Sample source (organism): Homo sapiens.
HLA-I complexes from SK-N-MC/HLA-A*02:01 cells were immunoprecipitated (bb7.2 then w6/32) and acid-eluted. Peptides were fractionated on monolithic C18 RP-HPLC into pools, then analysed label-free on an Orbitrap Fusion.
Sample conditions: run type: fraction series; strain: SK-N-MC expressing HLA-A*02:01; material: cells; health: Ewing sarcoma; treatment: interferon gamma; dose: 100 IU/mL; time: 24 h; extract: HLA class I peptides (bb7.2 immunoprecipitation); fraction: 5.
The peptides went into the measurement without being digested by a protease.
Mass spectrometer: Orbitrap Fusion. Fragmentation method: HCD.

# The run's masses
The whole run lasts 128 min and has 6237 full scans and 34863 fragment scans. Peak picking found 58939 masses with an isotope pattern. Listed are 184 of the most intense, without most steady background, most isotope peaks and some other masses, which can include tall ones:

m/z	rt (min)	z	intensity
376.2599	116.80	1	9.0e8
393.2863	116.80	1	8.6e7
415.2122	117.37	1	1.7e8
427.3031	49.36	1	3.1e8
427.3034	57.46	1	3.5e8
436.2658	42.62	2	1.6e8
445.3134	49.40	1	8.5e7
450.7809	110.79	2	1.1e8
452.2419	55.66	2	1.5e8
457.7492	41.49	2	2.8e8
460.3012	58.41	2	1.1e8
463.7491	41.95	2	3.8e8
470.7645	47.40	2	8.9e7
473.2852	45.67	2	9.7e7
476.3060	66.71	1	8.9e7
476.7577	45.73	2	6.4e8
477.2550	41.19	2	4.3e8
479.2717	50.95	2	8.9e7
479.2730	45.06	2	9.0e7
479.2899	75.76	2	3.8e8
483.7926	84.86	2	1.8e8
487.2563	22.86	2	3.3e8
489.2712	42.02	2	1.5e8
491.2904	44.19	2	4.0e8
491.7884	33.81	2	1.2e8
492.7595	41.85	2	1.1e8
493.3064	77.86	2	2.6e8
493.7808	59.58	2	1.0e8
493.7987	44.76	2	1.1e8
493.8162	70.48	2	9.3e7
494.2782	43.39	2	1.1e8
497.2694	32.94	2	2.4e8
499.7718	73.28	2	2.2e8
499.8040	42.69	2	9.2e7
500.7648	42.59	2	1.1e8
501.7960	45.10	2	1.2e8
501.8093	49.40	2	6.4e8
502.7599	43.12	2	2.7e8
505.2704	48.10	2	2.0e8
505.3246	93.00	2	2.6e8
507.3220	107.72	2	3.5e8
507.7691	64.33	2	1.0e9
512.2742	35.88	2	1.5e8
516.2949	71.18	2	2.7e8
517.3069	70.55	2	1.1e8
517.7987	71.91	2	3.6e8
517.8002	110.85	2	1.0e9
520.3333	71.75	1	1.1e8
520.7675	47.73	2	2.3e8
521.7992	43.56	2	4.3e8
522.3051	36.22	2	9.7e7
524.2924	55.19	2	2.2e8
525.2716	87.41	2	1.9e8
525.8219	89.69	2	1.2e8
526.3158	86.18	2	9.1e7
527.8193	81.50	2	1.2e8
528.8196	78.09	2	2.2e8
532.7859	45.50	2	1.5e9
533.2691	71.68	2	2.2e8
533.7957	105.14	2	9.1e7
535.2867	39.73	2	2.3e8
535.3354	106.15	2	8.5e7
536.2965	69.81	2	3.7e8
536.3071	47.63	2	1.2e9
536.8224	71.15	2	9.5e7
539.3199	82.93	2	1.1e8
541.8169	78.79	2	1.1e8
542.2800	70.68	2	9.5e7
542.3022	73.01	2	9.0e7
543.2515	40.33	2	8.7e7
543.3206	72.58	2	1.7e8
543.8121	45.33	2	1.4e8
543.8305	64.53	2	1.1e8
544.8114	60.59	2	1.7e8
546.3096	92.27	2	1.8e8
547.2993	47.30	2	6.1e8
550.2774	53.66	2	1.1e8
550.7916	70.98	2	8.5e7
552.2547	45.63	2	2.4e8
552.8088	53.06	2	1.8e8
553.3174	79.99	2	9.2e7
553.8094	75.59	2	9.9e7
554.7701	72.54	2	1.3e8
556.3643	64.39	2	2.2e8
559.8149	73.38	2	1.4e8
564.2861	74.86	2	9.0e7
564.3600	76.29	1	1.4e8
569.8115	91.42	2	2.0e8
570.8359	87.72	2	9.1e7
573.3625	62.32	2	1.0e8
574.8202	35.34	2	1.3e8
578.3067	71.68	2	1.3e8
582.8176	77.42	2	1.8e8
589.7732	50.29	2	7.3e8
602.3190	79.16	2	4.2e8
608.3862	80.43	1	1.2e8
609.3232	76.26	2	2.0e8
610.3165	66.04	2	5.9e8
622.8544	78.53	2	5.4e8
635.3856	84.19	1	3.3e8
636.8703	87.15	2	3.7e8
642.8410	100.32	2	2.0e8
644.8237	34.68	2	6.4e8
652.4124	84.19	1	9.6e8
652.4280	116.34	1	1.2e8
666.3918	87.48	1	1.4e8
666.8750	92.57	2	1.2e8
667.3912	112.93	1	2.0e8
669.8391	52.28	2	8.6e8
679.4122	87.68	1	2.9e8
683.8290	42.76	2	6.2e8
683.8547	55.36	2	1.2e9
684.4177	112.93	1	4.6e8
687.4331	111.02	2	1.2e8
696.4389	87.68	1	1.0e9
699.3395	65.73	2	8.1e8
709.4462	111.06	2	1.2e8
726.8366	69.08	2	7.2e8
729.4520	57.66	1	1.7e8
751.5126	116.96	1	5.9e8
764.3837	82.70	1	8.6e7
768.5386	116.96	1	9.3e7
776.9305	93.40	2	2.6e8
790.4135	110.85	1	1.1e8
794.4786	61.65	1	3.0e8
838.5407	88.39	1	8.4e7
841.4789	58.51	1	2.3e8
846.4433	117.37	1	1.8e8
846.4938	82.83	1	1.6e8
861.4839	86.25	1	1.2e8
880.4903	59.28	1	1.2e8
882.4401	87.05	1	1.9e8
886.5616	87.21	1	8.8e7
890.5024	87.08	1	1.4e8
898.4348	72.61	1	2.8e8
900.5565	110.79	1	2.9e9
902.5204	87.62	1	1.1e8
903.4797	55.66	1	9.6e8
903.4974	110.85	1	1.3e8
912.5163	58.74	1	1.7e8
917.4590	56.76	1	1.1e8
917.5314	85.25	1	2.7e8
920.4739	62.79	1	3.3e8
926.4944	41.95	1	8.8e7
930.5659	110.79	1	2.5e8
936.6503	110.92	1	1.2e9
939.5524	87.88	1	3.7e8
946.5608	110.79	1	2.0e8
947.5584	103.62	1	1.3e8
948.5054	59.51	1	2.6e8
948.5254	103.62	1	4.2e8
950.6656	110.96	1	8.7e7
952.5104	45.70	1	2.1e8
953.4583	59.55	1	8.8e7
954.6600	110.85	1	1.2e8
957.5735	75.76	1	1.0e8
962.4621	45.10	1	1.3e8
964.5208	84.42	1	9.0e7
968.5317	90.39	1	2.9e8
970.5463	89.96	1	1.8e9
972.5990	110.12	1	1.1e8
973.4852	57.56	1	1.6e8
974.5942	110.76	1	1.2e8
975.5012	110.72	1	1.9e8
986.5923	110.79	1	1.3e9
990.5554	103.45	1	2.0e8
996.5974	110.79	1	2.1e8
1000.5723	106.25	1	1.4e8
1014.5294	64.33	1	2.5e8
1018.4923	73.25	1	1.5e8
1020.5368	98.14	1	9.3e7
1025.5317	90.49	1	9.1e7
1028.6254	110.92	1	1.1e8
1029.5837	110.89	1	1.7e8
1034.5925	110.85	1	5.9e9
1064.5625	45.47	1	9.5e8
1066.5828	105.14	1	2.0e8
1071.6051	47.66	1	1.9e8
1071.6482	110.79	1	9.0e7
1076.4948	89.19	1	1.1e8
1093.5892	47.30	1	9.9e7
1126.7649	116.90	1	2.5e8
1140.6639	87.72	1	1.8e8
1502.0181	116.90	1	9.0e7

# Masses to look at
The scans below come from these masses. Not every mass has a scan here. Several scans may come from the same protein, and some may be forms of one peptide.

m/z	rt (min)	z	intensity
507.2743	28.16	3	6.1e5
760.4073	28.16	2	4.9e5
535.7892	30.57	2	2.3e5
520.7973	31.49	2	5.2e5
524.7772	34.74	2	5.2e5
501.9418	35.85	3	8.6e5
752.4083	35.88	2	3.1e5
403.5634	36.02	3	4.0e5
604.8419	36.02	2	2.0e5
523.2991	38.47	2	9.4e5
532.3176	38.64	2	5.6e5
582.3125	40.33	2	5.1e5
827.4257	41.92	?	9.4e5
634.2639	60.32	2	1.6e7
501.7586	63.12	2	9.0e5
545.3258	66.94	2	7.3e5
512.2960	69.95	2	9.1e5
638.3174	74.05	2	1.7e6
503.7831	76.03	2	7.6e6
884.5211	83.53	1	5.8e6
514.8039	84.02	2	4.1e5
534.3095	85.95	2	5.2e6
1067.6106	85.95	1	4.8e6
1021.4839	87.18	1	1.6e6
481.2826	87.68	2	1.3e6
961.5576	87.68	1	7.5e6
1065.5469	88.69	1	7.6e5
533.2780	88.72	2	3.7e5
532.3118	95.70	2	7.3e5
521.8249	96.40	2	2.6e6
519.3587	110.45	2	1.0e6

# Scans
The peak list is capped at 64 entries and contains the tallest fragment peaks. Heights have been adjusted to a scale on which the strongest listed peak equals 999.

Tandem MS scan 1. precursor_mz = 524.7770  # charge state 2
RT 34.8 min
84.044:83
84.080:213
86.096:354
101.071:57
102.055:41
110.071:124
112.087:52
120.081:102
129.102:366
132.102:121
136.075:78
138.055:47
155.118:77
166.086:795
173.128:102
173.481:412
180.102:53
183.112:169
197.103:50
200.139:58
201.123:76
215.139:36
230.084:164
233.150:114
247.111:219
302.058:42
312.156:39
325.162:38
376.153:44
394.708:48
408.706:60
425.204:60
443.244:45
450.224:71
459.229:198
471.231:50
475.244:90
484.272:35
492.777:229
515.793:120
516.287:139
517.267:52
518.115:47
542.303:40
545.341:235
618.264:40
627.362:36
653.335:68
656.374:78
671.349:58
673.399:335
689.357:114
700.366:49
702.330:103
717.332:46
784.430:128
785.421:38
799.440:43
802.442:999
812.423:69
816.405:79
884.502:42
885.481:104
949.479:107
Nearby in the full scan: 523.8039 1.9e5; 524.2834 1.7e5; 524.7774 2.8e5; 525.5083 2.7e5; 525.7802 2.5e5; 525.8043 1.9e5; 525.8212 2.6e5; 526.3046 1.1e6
Interpretation: VM(ox)EQGRVTI - secure
Ions assigned:
m/z 802.442: y7
m/z 86.096: imm(L/I)
m/z 673.399: y6
m/z 545.341: y5
m/z 492.777: precursor-CH4SO++
m/z 247.111: b2
m/z 459.229: b8++
m/z 183.112: b2-CH4SO
m/z 784.430: y7-H2O
m/z 132.102: y1
m/z 233.150: y2
m/z 949.479: y8
m/z 885.481: y8-CH4SO
m/z 173.128: int VT-CO
m/z 475.244: y8++
m/z 84.044: imm(E-H2O)
m/z 816.405: b7
m/z 656.374: y6-NH3
m/z 201.123: int VT
m/z 450.224: b8-H2O++
m/z 653.335: b6-CH4SO
m/z 408.706: b7++
m/z 101.071: imm(Q)
m/z 112.087: imm(R-NH3)
m/z 471.231: int EQGR
m/z 717.332: b6
m/z 443.244: y8-CH4SO++
m/z 376.153: b3
m/z 102.055: imm(E)
m/z 312.156: b3-CH4SO
m/z 785.421: y7-NH3
m/z 215.139: y2-H2O

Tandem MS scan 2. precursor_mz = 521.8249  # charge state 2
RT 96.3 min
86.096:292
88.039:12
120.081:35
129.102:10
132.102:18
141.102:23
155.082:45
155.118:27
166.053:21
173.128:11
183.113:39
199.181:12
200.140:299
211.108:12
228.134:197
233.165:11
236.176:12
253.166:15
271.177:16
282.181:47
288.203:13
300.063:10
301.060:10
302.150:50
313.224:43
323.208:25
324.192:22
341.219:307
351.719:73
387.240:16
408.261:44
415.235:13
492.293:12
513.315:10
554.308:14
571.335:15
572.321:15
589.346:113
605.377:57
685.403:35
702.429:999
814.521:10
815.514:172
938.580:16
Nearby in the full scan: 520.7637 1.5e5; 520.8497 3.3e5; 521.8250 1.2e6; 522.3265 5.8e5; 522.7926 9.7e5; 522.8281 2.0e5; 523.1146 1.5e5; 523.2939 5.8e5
Interpretation: NLLPGFLRL - secure
Ions assigned:
m/z 702.429: y6
m/z 341.219: b3
m/z 200.140: a2
m/z 86.096: imm(L/I)
m/z 228.134: b2
m/z 815.514: y7
m/z 351.719: y6++
m/z 605.377: y5
m/z 302.150: int PGF
m/z 155.082: int PG
m/z 408.261: y7++
m/z 313.224: a3
m/z 685.403: y6-NH3
m/z 120.081: imm(F)
m/z 323.208: b3-H2O
m/z 324.192: b3-NH3
m/z 132.102: y1
m/z 271.177: y2-NH3
m/z 571.335: int PGFLR
m/z 415.235: int LPGF
m/z 288.203: y2
m/z 211.108: b2-NH3
m/z 513.315: precursor-NH3++

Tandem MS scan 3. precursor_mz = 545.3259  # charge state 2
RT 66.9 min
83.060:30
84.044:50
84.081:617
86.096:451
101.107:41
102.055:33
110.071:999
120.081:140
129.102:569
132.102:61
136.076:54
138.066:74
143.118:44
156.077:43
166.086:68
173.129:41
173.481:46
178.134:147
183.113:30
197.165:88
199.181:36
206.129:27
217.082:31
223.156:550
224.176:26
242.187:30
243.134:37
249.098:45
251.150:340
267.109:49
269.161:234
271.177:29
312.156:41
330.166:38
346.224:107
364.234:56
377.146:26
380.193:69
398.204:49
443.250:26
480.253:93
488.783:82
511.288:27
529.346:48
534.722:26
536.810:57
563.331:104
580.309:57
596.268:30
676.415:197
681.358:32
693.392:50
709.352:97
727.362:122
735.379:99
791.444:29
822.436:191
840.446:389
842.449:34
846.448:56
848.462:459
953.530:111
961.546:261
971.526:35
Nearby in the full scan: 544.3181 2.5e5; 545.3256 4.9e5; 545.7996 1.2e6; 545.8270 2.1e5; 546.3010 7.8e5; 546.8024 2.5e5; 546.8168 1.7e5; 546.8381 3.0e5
Interpretation: KIGDFGLARI - probable; alternatively KLGDFGLARI - outside chance
Leucine and isoleucine cannot be told apart here.
Ions assigned (best match):
m/z 84.081: imm(K-NH3)
m/z 848.462: y8
m/z 86.096: imm(L/I)
m/z 961.546: y9
m/z 676.415: y6
m/z 120.081: imm(F)
m/z 132.102: y1
m/z 536.810: precursor-NH3++
m/z 529.346: y5
m/z 101.107: a1
m/z 242.187: b2
m/z 791.444: y7
m/z 271.177: y2-NH3
m/z 224.176: b2-H2O
m/z 377.146: int GDFG
Probably mixed in: HIISELEHL, 2+, precursor 545.80. Ions: b2 251.150, y2 269.161, b3 364.234, y3 398.204, y4 511.288, b5 580.309, b6 693.392, y6 727.362, b7 822.436, y7 840.446, y8 953.530

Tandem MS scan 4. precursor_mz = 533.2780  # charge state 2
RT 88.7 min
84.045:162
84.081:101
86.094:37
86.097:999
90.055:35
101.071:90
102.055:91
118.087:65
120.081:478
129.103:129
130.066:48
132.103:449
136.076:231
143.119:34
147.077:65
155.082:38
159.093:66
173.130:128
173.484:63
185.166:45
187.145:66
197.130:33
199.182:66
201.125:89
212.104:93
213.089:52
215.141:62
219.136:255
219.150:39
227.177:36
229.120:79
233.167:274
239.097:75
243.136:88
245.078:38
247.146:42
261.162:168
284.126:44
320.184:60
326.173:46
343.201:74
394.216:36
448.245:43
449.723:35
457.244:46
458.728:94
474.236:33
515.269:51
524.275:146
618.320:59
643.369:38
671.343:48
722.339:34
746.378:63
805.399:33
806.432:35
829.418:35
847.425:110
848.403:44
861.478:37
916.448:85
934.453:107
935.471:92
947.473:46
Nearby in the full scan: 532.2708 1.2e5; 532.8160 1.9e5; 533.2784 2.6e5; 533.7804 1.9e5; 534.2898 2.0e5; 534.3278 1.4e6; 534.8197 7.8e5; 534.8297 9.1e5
Interpretation: FLLDEQTSL - secure
Ions assigned:
m/z 86.097: imm(L/I)
m/z 120.081: imm(F)
m/z 132.103: y1
m/z 233.167: a2
m/z 219.136: y2
m/z 261.162: b2
m/z 84.045: imm(E-H2O)
m/z 524.275: precursor-H2O++
m/z 847.425: b7
m/z 934.453: b8
m/z 102.055: imm(E)
m/z 101.071: imm(Q)
m/z 201.125: y2-H2O
m/z 916.448: b8-H2O
m/z 229.120: int LD
m/z 199.182: int LL-CO
m/z 746.378: b6
m/z 320.184: y3
m/z 618.320: b5
m/z 448.245: y4
m/z 245.078: int DE
m/z 227.177: int LL
m/z 829.418: b7-H2O
m/z 805.399: y7

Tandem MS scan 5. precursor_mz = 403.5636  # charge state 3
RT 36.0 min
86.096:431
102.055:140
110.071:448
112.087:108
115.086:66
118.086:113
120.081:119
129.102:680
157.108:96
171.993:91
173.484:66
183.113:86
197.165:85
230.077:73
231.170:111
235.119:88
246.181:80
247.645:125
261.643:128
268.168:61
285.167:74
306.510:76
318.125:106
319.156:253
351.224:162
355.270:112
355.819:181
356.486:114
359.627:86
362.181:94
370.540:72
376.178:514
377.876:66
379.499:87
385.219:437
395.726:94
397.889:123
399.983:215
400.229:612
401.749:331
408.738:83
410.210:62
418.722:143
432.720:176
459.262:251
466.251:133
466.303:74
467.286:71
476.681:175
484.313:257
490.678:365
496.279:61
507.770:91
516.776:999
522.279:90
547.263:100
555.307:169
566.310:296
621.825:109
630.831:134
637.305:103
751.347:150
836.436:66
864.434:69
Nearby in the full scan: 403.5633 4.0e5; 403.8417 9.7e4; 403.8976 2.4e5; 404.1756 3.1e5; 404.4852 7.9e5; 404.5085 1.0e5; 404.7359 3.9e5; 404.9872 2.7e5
Interpretation: RLDHDNIVKV - secure
Ions assigned:
m/z 376.178: b6++
m/z 110.071: imm(H)
m/z 385.219: b3
m/z 86.096: imm(L/I)
m/z 319.156: b5++
m/z 432.720: b7++
m/z 751.347: b6
m/z 261.643: b4++
m/z 397.889: precursor-NH3+++
m/z 118.086: y1
m/z 112.087: imm(R-NH3)
m/z 637.305: b5
m/z 522.279: b4
m/z 246.181: y2
m/z 864.434: b7
m/z 836.436: a7

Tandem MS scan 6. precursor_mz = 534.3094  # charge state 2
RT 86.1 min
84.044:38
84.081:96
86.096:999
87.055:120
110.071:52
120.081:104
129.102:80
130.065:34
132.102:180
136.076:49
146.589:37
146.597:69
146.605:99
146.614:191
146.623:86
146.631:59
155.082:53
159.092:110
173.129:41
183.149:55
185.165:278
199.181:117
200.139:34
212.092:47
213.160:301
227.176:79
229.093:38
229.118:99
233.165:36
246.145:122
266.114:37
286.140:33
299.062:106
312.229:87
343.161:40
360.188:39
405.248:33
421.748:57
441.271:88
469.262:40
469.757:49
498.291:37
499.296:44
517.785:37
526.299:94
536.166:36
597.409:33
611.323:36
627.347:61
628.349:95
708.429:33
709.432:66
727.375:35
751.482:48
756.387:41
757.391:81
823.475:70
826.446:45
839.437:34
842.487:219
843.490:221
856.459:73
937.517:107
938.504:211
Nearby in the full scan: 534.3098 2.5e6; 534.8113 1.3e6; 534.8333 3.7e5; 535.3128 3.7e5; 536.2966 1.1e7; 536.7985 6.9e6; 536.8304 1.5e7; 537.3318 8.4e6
Interpretation: VLVEGPLNNL - secure
Ions assigned:
m/z 86.096: imm(L/I)
m/z 213.160: b2
m/z 185.165: a2
m/z 132.102: y1
m/z 246.145: y2
m/z 87.055: imm(N)
m/z 229.118: y2-NH3
m/z 441.271: b4
m/z 312.229: b3
m/z 627.347: y6
m/z 756.387: y7
m/z 343.161: y3-NH3
m/z 360.188: y3
m/z 84.044: imm(E-H2O)
m/z 498.291: b5
m/z 286.140: int VEG
m/z 708.429: b7

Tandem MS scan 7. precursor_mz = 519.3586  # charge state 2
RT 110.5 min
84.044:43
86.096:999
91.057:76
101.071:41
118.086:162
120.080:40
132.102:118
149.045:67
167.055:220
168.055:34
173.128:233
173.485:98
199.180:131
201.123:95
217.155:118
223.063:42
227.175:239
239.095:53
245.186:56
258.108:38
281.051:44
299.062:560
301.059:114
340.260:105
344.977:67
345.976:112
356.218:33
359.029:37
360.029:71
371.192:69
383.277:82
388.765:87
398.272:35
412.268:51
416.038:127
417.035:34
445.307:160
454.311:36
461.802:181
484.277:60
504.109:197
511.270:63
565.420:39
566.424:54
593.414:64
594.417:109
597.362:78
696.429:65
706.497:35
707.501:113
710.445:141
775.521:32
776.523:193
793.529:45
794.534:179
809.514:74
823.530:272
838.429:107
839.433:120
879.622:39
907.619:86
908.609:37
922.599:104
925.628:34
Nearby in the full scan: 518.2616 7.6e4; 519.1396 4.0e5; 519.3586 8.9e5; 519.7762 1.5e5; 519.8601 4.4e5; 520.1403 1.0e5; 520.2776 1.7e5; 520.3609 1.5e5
Interpretation: RLLPLLSLI - probable; alternatively PRLLLLSLL - outside chance
More than one peptide fits the precursor and some of the fragments.
Ions assigned (best match):
m/z 86.096: imm(L/I)
m/z 227.175: y2-H2O
m/z 132.102: y1
m/z 383.277: b3
m/z 593.414: b5
m/z 245.186: y2
m/z 793.529: b7
m/z 565.420: a5
m/z 706.497: b6
m/z 775.521: b7-H2O

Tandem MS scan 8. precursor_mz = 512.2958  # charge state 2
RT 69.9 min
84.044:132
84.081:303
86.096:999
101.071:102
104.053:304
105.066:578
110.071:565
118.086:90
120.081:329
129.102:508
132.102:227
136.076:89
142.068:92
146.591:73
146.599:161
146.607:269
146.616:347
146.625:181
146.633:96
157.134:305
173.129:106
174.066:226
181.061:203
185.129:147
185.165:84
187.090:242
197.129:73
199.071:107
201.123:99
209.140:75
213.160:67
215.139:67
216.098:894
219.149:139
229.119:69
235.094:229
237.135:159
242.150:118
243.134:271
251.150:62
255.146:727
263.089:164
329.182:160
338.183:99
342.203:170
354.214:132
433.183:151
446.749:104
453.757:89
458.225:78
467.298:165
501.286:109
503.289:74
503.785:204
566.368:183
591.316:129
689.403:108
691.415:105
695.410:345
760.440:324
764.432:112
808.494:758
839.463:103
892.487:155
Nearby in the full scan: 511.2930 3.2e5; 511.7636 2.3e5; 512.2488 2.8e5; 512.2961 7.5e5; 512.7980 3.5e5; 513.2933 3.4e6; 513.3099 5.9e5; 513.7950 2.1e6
Interpretation: SQLEVLVHV - secure
Ions assigned:
m/z 86.096: imm(L/I)
m/z 216.098: b2
m/z 808.494: y7
m/z 255.146: y2
m/z 110.071: imm(H)
m/z 695.410: y6
m/z 503.785: precursor-NH3++
m/z 566.368: y5
m/z 342.203: int LEV
m/z 467.298: y4
m/z 329.182: b3
m/z 237.135: y2-H2O
m/z 354.214: y3
m/z 84.044: imm(E-H2O)
m/z 199.071: b2-NH3
m/z 101.071: imm(Q)
m/z 118.086: y1
m/z 453.757: b8++
m/z 458.225: b4
m/z 503.289: precursor-H2O++

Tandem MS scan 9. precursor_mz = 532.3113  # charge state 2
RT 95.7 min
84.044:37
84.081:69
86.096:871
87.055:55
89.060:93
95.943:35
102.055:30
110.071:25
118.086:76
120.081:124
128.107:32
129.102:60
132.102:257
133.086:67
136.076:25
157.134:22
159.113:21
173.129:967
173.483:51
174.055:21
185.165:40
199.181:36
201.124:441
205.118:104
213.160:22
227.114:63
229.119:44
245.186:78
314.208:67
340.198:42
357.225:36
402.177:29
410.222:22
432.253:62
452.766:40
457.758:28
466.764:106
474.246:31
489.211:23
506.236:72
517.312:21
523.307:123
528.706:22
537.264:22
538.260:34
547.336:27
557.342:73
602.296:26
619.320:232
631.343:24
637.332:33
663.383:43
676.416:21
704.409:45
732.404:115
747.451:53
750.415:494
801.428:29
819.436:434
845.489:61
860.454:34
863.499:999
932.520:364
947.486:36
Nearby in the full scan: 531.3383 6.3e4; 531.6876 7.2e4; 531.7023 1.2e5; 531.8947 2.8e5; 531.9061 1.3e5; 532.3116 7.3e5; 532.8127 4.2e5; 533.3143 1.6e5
Interpretation: SLLSRFDLL - secure
Ions assigned:
m/z 863.499: y7
m/z 173.129: a2
m/z 86.096: imm(L/I)
m/z 750.415: y6
m/z 201.124: b2
m/z 819.436: b7
m/z 932.520: b8
m/z 132.102: y1
m/z 120.081: imm(F)
m/z 523.307: precursor-H2O++
m/z 732.404: y6-H2O
m/z 466.764: b8++
m/z 245.186: y2
m/z 557.342: b5
m/z 506.236: int SRFD
m/z 314.208: b3
m/z 432.253: y7++
m/z 845.489: y7-H2O
m/z 704.409: b6
m/z 229.119: int DL
m/z 663.383: y5
m/z 357.225: int LSR
m/z 801.428: b7-H2O
m/z 457.758: b8-H2O++
m/z 410.222: b7++
m/z 676.416: a6

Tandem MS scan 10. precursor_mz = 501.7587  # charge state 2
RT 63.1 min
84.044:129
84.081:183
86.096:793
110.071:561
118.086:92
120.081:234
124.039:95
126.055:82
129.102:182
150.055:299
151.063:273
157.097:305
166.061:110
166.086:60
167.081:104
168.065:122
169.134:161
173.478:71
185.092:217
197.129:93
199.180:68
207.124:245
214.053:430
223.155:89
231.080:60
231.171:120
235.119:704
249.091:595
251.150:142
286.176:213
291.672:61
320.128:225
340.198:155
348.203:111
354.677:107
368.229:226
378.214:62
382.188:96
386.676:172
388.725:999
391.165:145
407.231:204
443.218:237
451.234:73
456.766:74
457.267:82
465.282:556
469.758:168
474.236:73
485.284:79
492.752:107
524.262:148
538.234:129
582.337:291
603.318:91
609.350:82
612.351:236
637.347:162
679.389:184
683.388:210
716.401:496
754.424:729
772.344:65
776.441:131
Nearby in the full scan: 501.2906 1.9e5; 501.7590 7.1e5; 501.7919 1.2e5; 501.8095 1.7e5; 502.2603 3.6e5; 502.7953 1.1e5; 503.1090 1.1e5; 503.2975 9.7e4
Interpretation: TM(ox)AAFPHLV - secure
Ions assigned:
m/z 86.096: imm(L/I)
m/z 754.424: y7
m/z 235.119: int PH
m/z 249.091: b2
m/z 110.071: imm(H)
m/z 465.282: y4
m/z 207.124: int PH-CO
m/z 443.218: b8++
m/z 612.351: y5
m/z 120.081: imm(F)
m/z 368.229: y3
m/z 320.128: b3
m/z 185.092: b2-CH4SO
m/z 683.388: y6
m/z 386.676: b7++
m/z 469.758: precursor-CH4SO++
m/z 391.165: b4
m/z 251.150: int HL
m/z 538.234: b5
m/z 231.171: y2
m/z 348.203: int PHL
m/z 492.752: precursor-H2O++
m/z 382.188: int FPH
m/z 118.086: y1
m/z 223.155: int HL-CO
m/z 451.234: y8++
m/z 474.236: b5-CH4SO
m/z 772.344: b7
m/z 231.080: b2-H2O

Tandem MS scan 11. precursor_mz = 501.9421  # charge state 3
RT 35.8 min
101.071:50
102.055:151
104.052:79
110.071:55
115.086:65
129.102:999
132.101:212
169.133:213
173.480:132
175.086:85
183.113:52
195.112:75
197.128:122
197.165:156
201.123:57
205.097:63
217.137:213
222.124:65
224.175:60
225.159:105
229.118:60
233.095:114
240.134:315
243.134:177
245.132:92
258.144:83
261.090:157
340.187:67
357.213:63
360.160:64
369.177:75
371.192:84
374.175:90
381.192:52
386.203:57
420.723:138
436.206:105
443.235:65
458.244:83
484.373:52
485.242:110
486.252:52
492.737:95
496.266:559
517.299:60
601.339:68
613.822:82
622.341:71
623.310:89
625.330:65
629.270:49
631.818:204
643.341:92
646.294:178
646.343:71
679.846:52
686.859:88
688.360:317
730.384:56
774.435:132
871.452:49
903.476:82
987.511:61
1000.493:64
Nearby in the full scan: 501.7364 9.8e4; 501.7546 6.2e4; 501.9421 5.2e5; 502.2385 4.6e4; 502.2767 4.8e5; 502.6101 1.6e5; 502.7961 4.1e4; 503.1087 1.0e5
Interpretation: KLMEVEKEKQEL - secure
Ions assigned:
m/z 496.266: precursor-NH3+++
m/z 688.360: y11++
m/z 132.101: y1
m/z 631.818: y10++
m/z 243.134: y2-H2O
m/z 102.055: imm(E)
m/z 774.435: y6
m/z 485.242: b4-NH3
m/z 225.159: b2-NH3
m/z 374.175: int LME
m/z 623.310: y10-NH3++
m/z 686.859: b11++
m/z 371.192: y3-H2O
m/z 903.476: y7
m/z 613.822: b10-NH3++
m/z 104.052: imm(M)
m/z 622.341: b10++
m/z 646.343: y5
m/z 601.339: b5
m/z 443.235: y7-H2O++
m/z 360.160: int MEV
m/z 357.213: int VEK
m/z 987.511: b8
m/z 517.299: y4
m/z 224.175: b2-H2O
m/z 386.203: int EKQ
m/z 730.384: b6
m/z 486.252: int EVEK
m/z 679.846: y11-NH3++
m/z 101.071: imm(Q)

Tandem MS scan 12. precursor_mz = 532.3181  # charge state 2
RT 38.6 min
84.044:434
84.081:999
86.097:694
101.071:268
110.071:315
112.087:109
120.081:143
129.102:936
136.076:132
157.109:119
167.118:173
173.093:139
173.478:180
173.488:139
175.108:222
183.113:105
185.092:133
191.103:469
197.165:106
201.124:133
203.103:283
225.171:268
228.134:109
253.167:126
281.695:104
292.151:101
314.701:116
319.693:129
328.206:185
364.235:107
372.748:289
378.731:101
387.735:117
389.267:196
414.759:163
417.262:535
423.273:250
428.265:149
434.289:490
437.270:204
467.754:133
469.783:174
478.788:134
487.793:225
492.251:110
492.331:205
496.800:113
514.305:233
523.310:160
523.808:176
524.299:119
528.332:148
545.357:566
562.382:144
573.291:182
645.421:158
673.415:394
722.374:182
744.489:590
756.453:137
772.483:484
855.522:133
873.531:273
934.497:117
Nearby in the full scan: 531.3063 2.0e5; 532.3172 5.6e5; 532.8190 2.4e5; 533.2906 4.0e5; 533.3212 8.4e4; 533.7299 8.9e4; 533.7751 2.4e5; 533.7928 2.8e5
Interpretation: RLFKQVTTA - secure
Ions assigned:
m/z 84.081: imm(K-NH3)
m/z 86.097: imm(L/I)
m/z 744.489: a6
m/z 545.357: b4
m/z 417.262: b3
m/z 772.483: b6
m/z 191.103: y2
m/z 84.044: imm(Q-NH3)
m/z 673.415: b5
m/z 873.531: b7
m/z 101.071: imm(Q)
m/z 487.793: b8++
m/z 437.270: b7++
m/z 389.267: a3
m/z 328.206: b5-H2O++
m/z 523.808: precursor-NH3++
m/z 523.310: precursor-H2O++
m/z 645.421: a5
m/z 428.265: b7-H2O++
m/z 528.332: b4-NH3
m/z 120.081: imm(F)
m/z 173.093: y2-H2O
m/z 478.788: b8-H2O++
m/z 855.522: b7-H2O
m/z 253.167: b2-NH3
m/z 112.087: imm(R-NH3)
m/z 292.151: y3

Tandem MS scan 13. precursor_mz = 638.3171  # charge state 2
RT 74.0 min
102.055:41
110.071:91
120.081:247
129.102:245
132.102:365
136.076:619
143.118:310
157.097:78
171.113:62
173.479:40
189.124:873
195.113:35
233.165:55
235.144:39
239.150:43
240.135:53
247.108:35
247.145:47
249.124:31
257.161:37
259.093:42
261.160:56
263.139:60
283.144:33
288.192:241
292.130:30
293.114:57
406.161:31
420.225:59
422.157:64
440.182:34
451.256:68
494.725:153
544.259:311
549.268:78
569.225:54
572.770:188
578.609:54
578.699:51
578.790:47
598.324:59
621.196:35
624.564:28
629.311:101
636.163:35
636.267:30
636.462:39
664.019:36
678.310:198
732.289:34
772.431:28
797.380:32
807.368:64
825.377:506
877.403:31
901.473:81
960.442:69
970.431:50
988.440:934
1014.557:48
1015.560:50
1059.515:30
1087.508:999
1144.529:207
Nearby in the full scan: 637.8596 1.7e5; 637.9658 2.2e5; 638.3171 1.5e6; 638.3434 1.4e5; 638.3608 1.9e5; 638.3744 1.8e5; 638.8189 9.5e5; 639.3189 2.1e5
Interpretation: KQYEEFYVGL - secure
Ions assigned:
m/z 1087.508: b8
m/z 988.440: b7
m/z 189.124: y2
m/z 136.076: imm(Y)
m/z 825.377: b6
m/z 132.102: y1
m/z 544.259: b8++
m/z 120.081: imm(F)
m/z 129.102: int VG-CO
m/z 288.192: y3
m/z 1144.529: b9
m/z 678.310: b5
m/z 572.770: b9++
m/z 494.725: b7++
m/z 629.311: precursor-H2O++
m/z 549.268: b4
m/z 157.097: int VG
m/z 960.442: a7
m/z 451.256: y4
m/z 422.157: int YEE
m/z 807.368: b6-H2O
m/z 171.113: y2-H2O
m/z 263.139: int YV
m/z 420.225: b3
m/z 598.324: y5
m/z 293.114: int YE
m/z 569.225: int YEEF
m/z 240.135: b2-NH3
m/z 970.431: b7-H2O
m/z 239.150: b2-H2O
m/z 259.093: int EE
m/z 102.055: imm(E)
m/z 235.144: int YV-CO
m/z 257.161: b2
m/z 440.182: int EFY
m/z 797.380: a6
m/z 406.161: int EEF
m/z 292.130: int QY
m/z 1059.515: a8

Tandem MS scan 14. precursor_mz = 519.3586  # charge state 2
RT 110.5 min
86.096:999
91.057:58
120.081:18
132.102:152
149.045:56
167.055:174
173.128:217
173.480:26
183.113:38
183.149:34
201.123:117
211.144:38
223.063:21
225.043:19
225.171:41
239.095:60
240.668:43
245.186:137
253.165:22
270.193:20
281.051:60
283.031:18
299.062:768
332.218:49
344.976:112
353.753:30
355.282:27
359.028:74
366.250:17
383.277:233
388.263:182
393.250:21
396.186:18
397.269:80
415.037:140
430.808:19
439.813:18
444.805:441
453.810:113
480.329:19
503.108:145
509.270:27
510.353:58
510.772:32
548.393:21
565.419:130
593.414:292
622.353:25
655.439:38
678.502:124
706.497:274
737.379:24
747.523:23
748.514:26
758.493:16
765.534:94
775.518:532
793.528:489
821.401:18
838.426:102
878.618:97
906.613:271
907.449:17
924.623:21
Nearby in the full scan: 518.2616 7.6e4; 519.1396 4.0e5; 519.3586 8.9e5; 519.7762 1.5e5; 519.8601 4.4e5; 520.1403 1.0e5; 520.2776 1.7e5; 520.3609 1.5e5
Same precursor as scan 7 and at about the same time. The peaks in common include scan 7's b3, b5, b6, b7, y1 and y2.
Interpretation: RLLPLLSLI - secure
Ions assigned:
m/z 86.096: imm(L/I)
m/z 775.518: b7-H2O
m/z 793.528: b7
m/z 444.805: b8-H2O++
m/z 593.414: b5
m/z 706.497: b6
m/z 906.613: b8
m/z 383.277: b3
m/z 173.128: int LS-CO
m/z 388.263: b7-H2O++
m/z 132.102: y1
m/z 245.186: y2
m/z 565.419: a5
m/z 678.502: a6
m/z 201.123: int LS
m/z 453.810: b8++
m/z 878.618: a8
m/z 765.534: a7
m/z 397.269: b7++
m/z 510.353: precursor-H2O++
m/z 332.218: y3
m/z 240.668: b4++
m/z 183.113: int LS-H2O
m/z 211.144: int LP
m/z 655.439: y6
m/z 183.149: int LP-CO
m/z 353.753: b6++
m/z 355.282: a3
m/z 253.165: b2-NH3
m/z 270.193: b2
m/z 480.329: b4
m/z 366.250: b3-NH3

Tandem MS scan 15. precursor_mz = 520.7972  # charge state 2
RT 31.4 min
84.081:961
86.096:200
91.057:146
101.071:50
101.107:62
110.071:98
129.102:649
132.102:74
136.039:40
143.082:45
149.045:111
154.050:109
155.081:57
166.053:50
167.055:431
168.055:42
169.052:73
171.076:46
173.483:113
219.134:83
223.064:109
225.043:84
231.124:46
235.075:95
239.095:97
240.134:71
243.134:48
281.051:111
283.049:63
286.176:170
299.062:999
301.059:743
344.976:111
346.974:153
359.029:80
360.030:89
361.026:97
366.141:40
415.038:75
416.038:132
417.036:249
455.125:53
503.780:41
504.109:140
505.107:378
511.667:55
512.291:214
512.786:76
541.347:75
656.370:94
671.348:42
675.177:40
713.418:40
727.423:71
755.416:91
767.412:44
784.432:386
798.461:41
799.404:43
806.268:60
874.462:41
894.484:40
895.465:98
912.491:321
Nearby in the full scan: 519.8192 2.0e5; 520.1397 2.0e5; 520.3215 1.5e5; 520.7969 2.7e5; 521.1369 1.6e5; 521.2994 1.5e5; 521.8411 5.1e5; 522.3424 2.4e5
Interpretation: KQQDRVPGL - secure
Ions assigned:
m/z 84.081: imm(K-NH3)
m/z 784.432: y7
m/z 912.491: y8
m/z 86.096: imm(L/I)
m/z 286.176: y3
m/z 895.465: y8-NH3
m/z 656.370: y6
m/z 755.416: b6
m/z 541.347: y5
m/z 132.102: y1
m/z 240.134: b2-NH3
m/z 727.423: a6
m/z 101.107: a1
m/z 101.071: imm(Q)
m/z 767.412: y7-NH3
m/z 894.484: y8-H2O

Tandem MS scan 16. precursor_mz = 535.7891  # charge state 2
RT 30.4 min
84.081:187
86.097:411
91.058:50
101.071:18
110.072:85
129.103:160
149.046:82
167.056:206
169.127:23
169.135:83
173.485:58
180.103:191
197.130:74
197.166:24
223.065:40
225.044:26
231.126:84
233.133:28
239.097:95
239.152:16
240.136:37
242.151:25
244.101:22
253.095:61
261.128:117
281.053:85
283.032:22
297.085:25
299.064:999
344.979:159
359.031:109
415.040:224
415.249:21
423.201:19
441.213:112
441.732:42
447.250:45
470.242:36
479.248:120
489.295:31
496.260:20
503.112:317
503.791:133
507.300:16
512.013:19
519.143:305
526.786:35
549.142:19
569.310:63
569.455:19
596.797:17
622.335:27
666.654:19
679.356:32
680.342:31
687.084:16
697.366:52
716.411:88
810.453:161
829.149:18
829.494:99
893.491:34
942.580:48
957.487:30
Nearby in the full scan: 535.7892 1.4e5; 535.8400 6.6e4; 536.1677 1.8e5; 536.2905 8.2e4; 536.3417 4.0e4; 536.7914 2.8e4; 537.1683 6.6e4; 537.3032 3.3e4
Interpretation: IM(ox)IQKHDGI - secure
Ions assigned:
m/z 86.097: imm(L/I)
m/z 84.081: imm(K-NH3)
m/z 810.453: y7
m/z 503.791: precursor-CH4SO++
m/z 479.248: y8++
m/z 261.128: b2
m/z 441.213: y4
m/z 110.072: imm(H)
m/z 197.130: b2-CH4SO
m/z 569.310: y5
m/z 697.366: y6
m/z 447.250: y8-CH4SO++
m/z 441.732: b7++
m/z 470.242: b8++
m/z 526.786: precursor-H2O++
m/z 893.491: y8-CH4SO
m/z 679.356: y6-H2O
m/z 680.342: y6-NH3
m/z 957.487: y8
m/z 233.133: a2
m/z 423.201: y4-H2O
m/z 101.071: imm(Q)

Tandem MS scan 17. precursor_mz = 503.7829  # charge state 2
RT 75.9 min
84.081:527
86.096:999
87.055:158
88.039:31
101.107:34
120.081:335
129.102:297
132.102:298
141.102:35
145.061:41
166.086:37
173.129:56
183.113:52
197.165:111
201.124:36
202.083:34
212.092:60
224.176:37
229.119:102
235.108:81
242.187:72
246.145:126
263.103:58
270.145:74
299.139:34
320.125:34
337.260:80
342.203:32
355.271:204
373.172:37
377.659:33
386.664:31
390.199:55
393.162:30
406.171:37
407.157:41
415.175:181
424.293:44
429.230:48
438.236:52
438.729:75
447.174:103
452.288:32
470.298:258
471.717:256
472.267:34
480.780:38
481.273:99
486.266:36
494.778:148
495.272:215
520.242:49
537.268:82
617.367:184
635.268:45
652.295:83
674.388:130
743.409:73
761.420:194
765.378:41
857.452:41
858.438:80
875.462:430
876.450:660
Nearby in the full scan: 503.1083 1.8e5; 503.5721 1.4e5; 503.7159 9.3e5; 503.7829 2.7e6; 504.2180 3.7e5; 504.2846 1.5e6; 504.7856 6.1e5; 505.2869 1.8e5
Interpretation: KLIDFGSLN - favoured
Ions assigned:
m/z 86.096: imm(L/I)
m/z 84.081: imm(K-NH3)
m/z 120.081: imm(F)
m/z 470.298: b4
m/z 495.272: precursor-NH3++
m/z 355.271: b3
m/z 761.420: b7
m/z 617.367: b5
m/z 87.055: imm(N)
m/z 494.778: precursor-H2O++
m/z 674.388: b6
m/z 246.145: y2
m/z 229.119: y2-NH3
m/z 652.295: y6
m/z 537.268: y5
m/z 235.108: int DF-CO
m/z 337.260: b3-H2O
m/z 743.409: b7-H2O
m/z 242.187: b2
m/z 263.103: int DF
m/z 173.129: int SL-CO
m/z 390.199: y4
m/z 183.113: int SL-H2O
m/z 520.242: y5-NH3
m/z 635.268: y6-NH3
m/z 407.157: int DFGS
m/z 765.378: y7
m/z 145.061: int GS
m/z 373.172: y4-NH3
m/z 224.176: b2-H2O
m/z 201.124: int SL
m/z 320.125: int DFG
m/z 101.107: a1
m/z 452.288: b4-H2O
m/z 342.203: int LID
m/z 88.039: imm(D)

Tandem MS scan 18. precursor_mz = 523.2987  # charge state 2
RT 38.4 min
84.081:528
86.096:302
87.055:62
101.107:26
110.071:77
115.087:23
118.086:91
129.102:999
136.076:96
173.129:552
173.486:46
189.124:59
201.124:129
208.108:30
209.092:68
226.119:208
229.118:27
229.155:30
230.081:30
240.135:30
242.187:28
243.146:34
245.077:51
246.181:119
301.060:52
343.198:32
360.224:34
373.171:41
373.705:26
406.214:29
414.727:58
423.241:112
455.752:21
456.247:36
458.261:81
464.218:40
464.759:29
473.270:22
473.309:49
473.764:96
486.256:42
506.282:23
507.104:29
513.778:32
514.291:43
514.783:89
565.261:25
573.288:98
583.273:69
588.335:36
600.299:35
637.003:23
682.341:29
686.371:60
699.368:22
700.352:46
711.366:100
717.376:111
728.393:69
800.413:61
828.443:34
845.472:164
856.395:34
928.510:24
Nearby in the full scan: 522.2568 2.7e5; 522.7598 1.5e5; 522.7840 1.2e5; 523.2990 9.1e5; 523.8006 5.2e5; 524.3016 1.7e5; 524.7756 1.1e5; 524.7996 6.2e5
Interpretation: SLKEDLNKV - secure
Ions assigned:
m/z 173.129: a2
m/z 84.081: imm(K-NH3)
m/z 86.096: imm(L/I)
m/z 845.472: y7
m/z 201.124: b2
m/z 246.181: y2
m/z 423.241: y7++
m/z 717.376: y6
m/z 573.288: b5
m/z 118.086: y1
m/z 514.783: precursor-NH3++
m/z 458.261: b4
m/z 87.055: imm(N)
m/z 800.413: b7
m/z 686.371: b6
m/z 414.727: y7-NH3++
m/z 245.077: int ED
m/z 473.309: y4
m/z 700.352: y6-NH3
m/z 514.291: precursor-H2O++
m/z 486.256: int LKED
m/z 373.171: int KED
m/z 588.335: y5
m/z 456.247: b8-NH3++
m/z 828.443: y7-NH3
m/z 360.224: y3
m/z 243.146: int NK
m/z 343.198: y3-NH3
m/z 229.155: y2-NH3
m/z 464.759: b8++
m/z 242.187: int LK
m/z 229.118: int DL
m/z 101.107: imm(K)
m/z 928.510: b8
m/z 699.368: y6-H2O
m/z 455.752: b8-H2O++

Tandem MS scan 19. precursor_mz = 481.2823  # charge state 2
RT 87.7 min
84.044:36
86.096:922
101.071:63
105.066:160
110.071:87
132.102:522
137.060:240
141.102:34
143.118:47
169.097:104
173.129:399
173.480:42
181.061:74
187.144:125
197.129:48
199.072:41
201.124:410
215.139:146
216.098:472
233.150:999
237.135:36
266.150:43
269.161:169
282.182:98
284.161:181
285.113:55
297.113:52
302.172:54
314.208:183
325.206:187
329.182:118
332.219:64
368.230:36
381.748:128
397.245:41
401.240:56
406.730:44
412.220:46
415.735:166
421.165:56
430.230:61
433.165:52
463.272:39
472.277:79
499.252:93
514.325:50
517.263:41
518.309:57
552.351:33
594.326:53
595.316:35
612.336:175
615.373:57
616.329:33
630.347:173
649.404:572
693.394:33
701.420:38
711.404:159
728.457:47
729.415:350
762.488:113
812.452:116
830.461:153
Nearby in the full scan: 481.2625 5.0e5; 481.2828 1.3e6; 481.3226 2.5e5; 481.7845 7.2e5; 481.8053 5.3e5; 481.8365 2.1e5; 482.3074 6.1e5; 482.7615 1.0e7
Interpretation: SQITSLVTL - secure
Ions assigned:
m/z 233.150: y2
m/z 86.096: imm(L/I)
m/z 132.102: y1
m/z 216.098: b2
m/z 201.124: int SL
m/z 173.129: int SL-CO
m/z 729.415: b7
m/z 314.208: y3-H2O
m/z 284.161: int ITS-H2O
m/z 612.336: b6-H2O
m/z 630.347: b6
m/z 711.404: b7-H2O
m/z 830.461: b8
m/z 215.139: y2-H2O
m/z 329.182: b3
m/z 812.452: b8-H2O
m/z 499.252: b5-H2O
m/z 472.277: precursor-H2O++
m/z 332.219: y3
m/z 101.071: imm(Q)
m/z 430.230: b4
m/z 615.373: y6-H2O
m/z 401.240: int TSLV
m/z 302.172: int ITS
m/z 514.325: y5-H2O
m/z 728.457: y7-H2O
m/z 412.220: b4-H2O
m/z 517.263: b5
m/z 199.072: b2-NH3
m/z 701.420: a7
m/z 84.044: imm(Q-NH3)

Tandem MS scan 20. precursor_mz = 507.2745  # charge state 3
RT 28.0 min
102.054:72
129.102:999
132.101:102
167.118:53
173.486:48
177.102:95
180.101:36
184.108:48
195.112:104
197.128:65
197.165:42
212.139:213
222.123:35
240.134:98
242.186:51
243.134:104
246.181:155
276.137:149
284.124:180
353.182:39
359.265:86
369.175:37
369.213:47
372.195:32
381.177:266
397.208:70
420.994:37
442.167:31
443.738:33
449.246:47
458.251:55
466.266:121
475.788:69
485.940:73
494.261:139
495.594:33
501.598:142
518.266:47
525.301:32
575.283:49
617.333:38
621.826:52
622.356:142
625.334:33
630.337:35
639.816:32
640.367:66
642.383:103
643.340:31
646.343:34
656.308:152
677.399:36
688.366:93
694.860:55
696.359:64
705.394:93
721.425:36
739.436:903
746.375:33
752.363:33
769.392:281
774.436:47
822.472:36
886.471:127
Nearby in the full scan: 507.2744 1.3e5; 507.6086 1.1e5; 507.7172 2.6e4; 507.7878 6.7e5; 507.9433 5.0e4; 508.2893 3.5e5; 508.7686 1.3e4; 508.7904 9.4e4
Against scan 11, this peptide measures about 16.00 Da heavier. The peaks in common include that scan's y1, y5 and y6. Moved by the same mass, divided by the ion's charge: that scan's b5 to 617.333, b6 to 746.375, b10++ to 630.337, b11++ to 694.860, y10++ to 639.816.
Interpretation: KLM(ox)EVEKEKQEL - secure
Ions assigned:
m/z 501.598: precursor-NH3+++
m/z 195.112: b3++
m/z 243.134: y2-H2O
m/z 132.101: y1
m/z 485.940: precursor-CH4SO+++
m/z 102.054: imm(E)
m/z 696.359: y11++
m/z 694.860: b11++
m/z 621.826: b10-NH3++
m/z 242.186: b2
m/z 774.436: y6
m/z 518.266: b4
m/z 617.333: b5
m/z 630.337: b10++
m/z 646.343: y5
m/z 746.375: b6
m/z 639.816: y10++
m/z 372.195: b3-NH3
Probably mixed in: KM(ox)PPGEIKV, 2+, precursor 507.79. Ions: y2 246.181, b2 276.137, y3 359.265, y6 642.383, b6 656.308, y7 739.436, b7 769.392, y8 886.471

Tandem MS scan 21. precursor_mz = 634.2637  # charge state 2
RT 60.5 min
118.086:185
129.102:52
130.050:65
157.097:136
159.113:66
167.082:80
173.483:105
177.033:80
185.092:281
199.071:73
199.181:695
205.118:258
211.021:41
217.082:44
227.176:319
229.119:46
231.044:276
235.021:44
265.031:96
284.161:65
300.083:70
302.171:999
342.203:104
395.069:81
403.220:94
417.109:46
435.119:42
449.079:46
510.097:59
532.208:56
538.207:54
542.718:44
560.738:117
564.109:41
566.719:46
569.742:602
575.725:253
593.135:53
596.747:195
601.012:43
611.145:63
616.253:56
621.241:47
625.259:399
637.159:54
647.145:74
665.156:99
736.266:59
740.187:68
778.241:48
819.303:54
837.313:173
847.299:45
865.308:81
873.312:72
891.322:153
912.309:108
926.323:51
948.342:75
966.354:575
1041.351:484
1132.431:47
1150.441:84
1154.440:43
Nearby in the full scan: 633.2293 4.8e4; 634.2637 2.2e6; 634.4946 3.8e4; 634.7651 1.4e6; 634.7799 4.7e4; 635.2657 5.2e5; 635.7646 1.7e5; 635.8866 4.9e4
Interpretation: no reliable match

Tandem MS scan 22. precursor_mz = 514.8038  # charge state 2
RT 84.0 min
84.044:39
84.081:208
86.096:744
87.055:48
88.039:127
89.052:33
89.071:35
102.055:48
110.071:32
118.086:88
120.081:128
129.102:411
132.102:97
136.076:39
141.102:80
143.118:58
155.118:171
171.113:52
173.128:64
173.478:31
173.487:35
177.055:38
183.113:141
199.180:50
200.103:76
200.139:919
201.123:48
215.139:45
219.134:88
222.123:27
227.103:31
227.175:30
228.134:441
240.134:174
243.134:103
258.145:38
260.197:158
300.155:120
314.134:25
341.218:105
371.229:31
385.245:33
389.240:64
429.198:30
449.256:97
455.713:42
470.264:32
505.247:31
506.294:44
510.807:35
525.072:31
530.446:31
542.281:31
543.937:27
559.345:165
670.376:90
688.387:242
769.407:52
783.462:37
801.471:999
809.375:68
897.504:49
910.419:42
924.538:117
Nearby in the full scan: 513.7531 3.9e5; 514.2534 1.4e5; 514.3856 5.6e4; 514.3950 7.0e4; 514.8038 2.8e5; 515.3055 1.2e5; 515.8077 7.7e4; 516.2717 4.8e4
Interpretation: NILEGLEKL - secure
Ions assigned:
m/z 801.471: y7
m/z 200.139: a2
m/z 86.096: imm(L/I)
m/z 228.134: b2
m/z 688.387: y6
m/z 84.081: imm(K-NH3)
m/z 240.134: int EK-H2O
m/z 559.345: y5
m/z 260.197: y2
m/z 300.155: int LEG
m/z 341.218: b3
m/z 243.134: int LE
m/z 132.102: y1
m/z 449.256: b8++
m/z 670.376: y6-H2O
m/z 389.240: y3
m/z 143.118: int GL-CO
m/z 769.407: b7
m/z 171.113: int GL
m/z 199.180: int IL-CO
m/z 897.504: b8
m/z 87.055: a1
m/z 102.055: imm(E)
m/z 215.139: int LE-CO
m/z 506.294: precursor-NH3++
m/z 84.044: imm(E-H2O)
m/z 258.145: int EK
m/z 783.462: y7-H2O
m/z 470.264: b4
m/z 371.229: y3-H2O
m/z 227.175: int IL
m/z 429.198: int EGLE

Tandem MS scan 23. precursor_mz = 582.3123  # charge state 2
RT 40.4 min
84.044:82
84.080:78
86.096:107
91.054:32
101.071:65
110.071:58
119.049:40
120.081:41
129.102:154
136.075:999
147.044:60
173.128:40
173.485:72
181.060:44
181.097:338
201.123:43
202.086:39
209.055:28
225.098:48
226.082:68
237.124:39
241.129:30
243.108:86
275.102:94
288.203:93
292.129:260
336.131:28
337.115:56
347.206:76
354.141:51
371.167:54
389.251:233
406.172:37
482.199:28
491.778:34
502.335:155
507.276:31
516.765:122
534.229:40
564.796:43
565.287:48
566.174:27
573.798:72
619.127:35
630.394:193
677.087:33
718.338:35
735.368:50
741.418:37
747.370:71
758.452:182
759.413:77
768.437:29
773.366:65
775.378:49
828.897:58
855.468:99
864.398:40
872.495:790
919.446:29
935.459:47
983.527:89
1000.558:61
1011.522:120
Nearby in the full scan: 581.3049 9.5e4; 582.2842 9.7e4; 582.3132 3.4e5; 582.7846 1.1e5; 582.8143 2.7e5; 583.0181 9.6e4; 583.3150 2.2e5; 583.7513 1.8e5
Interpretation: YQNQQITRL - secure
Ions assigned:
m/z 136.075: imm(Y)
m/z 872.495: y7
m/z 292.129: b2
m/z 389.251: y3
m/z 630.394: y5
m/z 758.452: y6
m/z 502.335: y4
m/z 516.765: b8++
m/z 86.096: imm(L/I)
m/z 855.468: y7-NH3
m/z 275.102: b2-NH3
m/z 288.203: y2
m/z 983.527: y8-NH3
m/z 243.108: int QN
m/z 84.044: imm(Q-NH3)
m/z 573.798: precursor-NH3++
m/z 101.071: imm(Q)
m/z 1000.558: y8
m/z 371.167: int QNQ
m/z 775.378: b6
m/z 534.229: b4
m/z 406.172: b3
m/z 491.778: y8-H2O++

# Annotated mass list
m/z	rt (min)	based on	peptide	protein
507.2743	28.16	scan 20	KLM(ox)EVEKEKQEL	TPR
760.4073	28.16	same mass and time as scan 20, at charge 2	KLM(ox)EVEKEKQEL	TPR
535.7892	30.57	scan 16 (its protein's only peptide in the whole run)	IM(ox)IQKHDGI	LAMTOR5 (rests on one peptide)
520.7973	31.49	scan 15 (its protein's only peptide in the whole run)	KQQDRVPGL	KIF18B (rests on one peptide)
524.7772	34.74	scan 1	VM(ox)EQGRVTI	MCM3
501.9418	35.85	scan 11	KLMEVEKEKQEL	TPR
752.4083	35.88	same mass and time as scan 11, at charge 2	KLMEVEKEKQEL	TPR
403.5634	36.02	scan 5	RLDHDNIVKV	MAPK6 (or a close relative)
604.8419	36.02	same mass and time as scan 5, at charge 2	RLDHDNIVKV	MAPK6 (or a close relative)
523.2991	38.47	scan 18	SLKEDLNKV	TPR
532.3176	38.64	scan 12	RLFKQVTTA	ORC5
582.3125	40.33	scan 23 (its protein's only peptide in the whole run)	YQNQQITRL	TBX15 (or a close relative) (rests on one peptide)
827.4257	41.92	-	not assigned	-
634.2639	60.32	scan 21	not assigned	-
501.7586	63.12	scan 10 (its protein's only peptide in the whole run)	TM(ox)AAFPHLV	RHOT2 (rests on one peptide)
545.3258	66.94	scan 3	KIGDFGLARI	MAPK6 (or a close relative)
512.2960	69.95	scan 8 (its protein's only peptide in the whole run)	SQLEVLVHV	NXPE3 (rests on one peptide)
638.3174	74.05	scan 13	KQYEEFYVGL	MCM3
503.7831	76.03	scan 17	KLIDFGSLN (uncertain)	-
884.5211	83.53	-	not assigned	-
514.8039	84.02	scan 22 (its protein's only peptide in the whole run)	NILEGLEKL	MAP1B (rests on one peptide)
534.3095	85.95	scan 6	VLVEGPLNNL	UPF1
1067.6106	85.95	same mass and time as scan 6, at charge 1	VLVEGPLNNL	UPF1
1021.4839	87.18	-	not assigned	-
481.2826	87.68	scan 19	SQITSLVTL	ORC5
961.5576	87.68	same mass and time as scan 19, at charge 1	SQITSLVTL	ORC5
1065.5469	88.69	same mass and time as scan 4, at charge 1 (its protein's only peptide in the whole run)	FLLDEQTSL	CLPTM1L (rests on one peptide)
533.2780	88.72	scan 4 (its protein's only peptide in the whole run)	FLLDEQTSL	CLPTM1L (rests on one peptide)
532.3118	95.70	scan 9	SLLSRFDLL	MCM3
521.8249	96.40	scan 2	NLLPGFLRL	ORC5
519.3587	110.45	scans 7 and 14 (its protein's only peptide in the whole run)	RLLPLLSLI	SLC25A46 (rests on one peptide)

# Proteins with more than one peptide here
- Scans 1, 9 and 13: 3 peptides of DNA replication licensing factor MCM3 (MCM3, P25205). These scans cover residues 93-102, 425-433 and 474-482 of its 808 residues.
- Scans 2, 12 and 19: 3 peptides of Origin recognition complex subunit 5 (ORC5, O43913). These scans cover residues 104-112, 136-144 and 382-390 of its 435 residues.
- Scans 3 and 5: 2 peptides of Mitogen-activated protein kinase 6 (MAPK6, Q16659). These scans cover residues 71-80 and 168-177 of its 721 residues. Each could also come from a close relative.
- Scans 11, 18 and 20: 2 peptides of Nucleoprotein TPR (TPR, P12270). These scans cover residues 1007-1018 and 1398-1406 of its 2363 residues.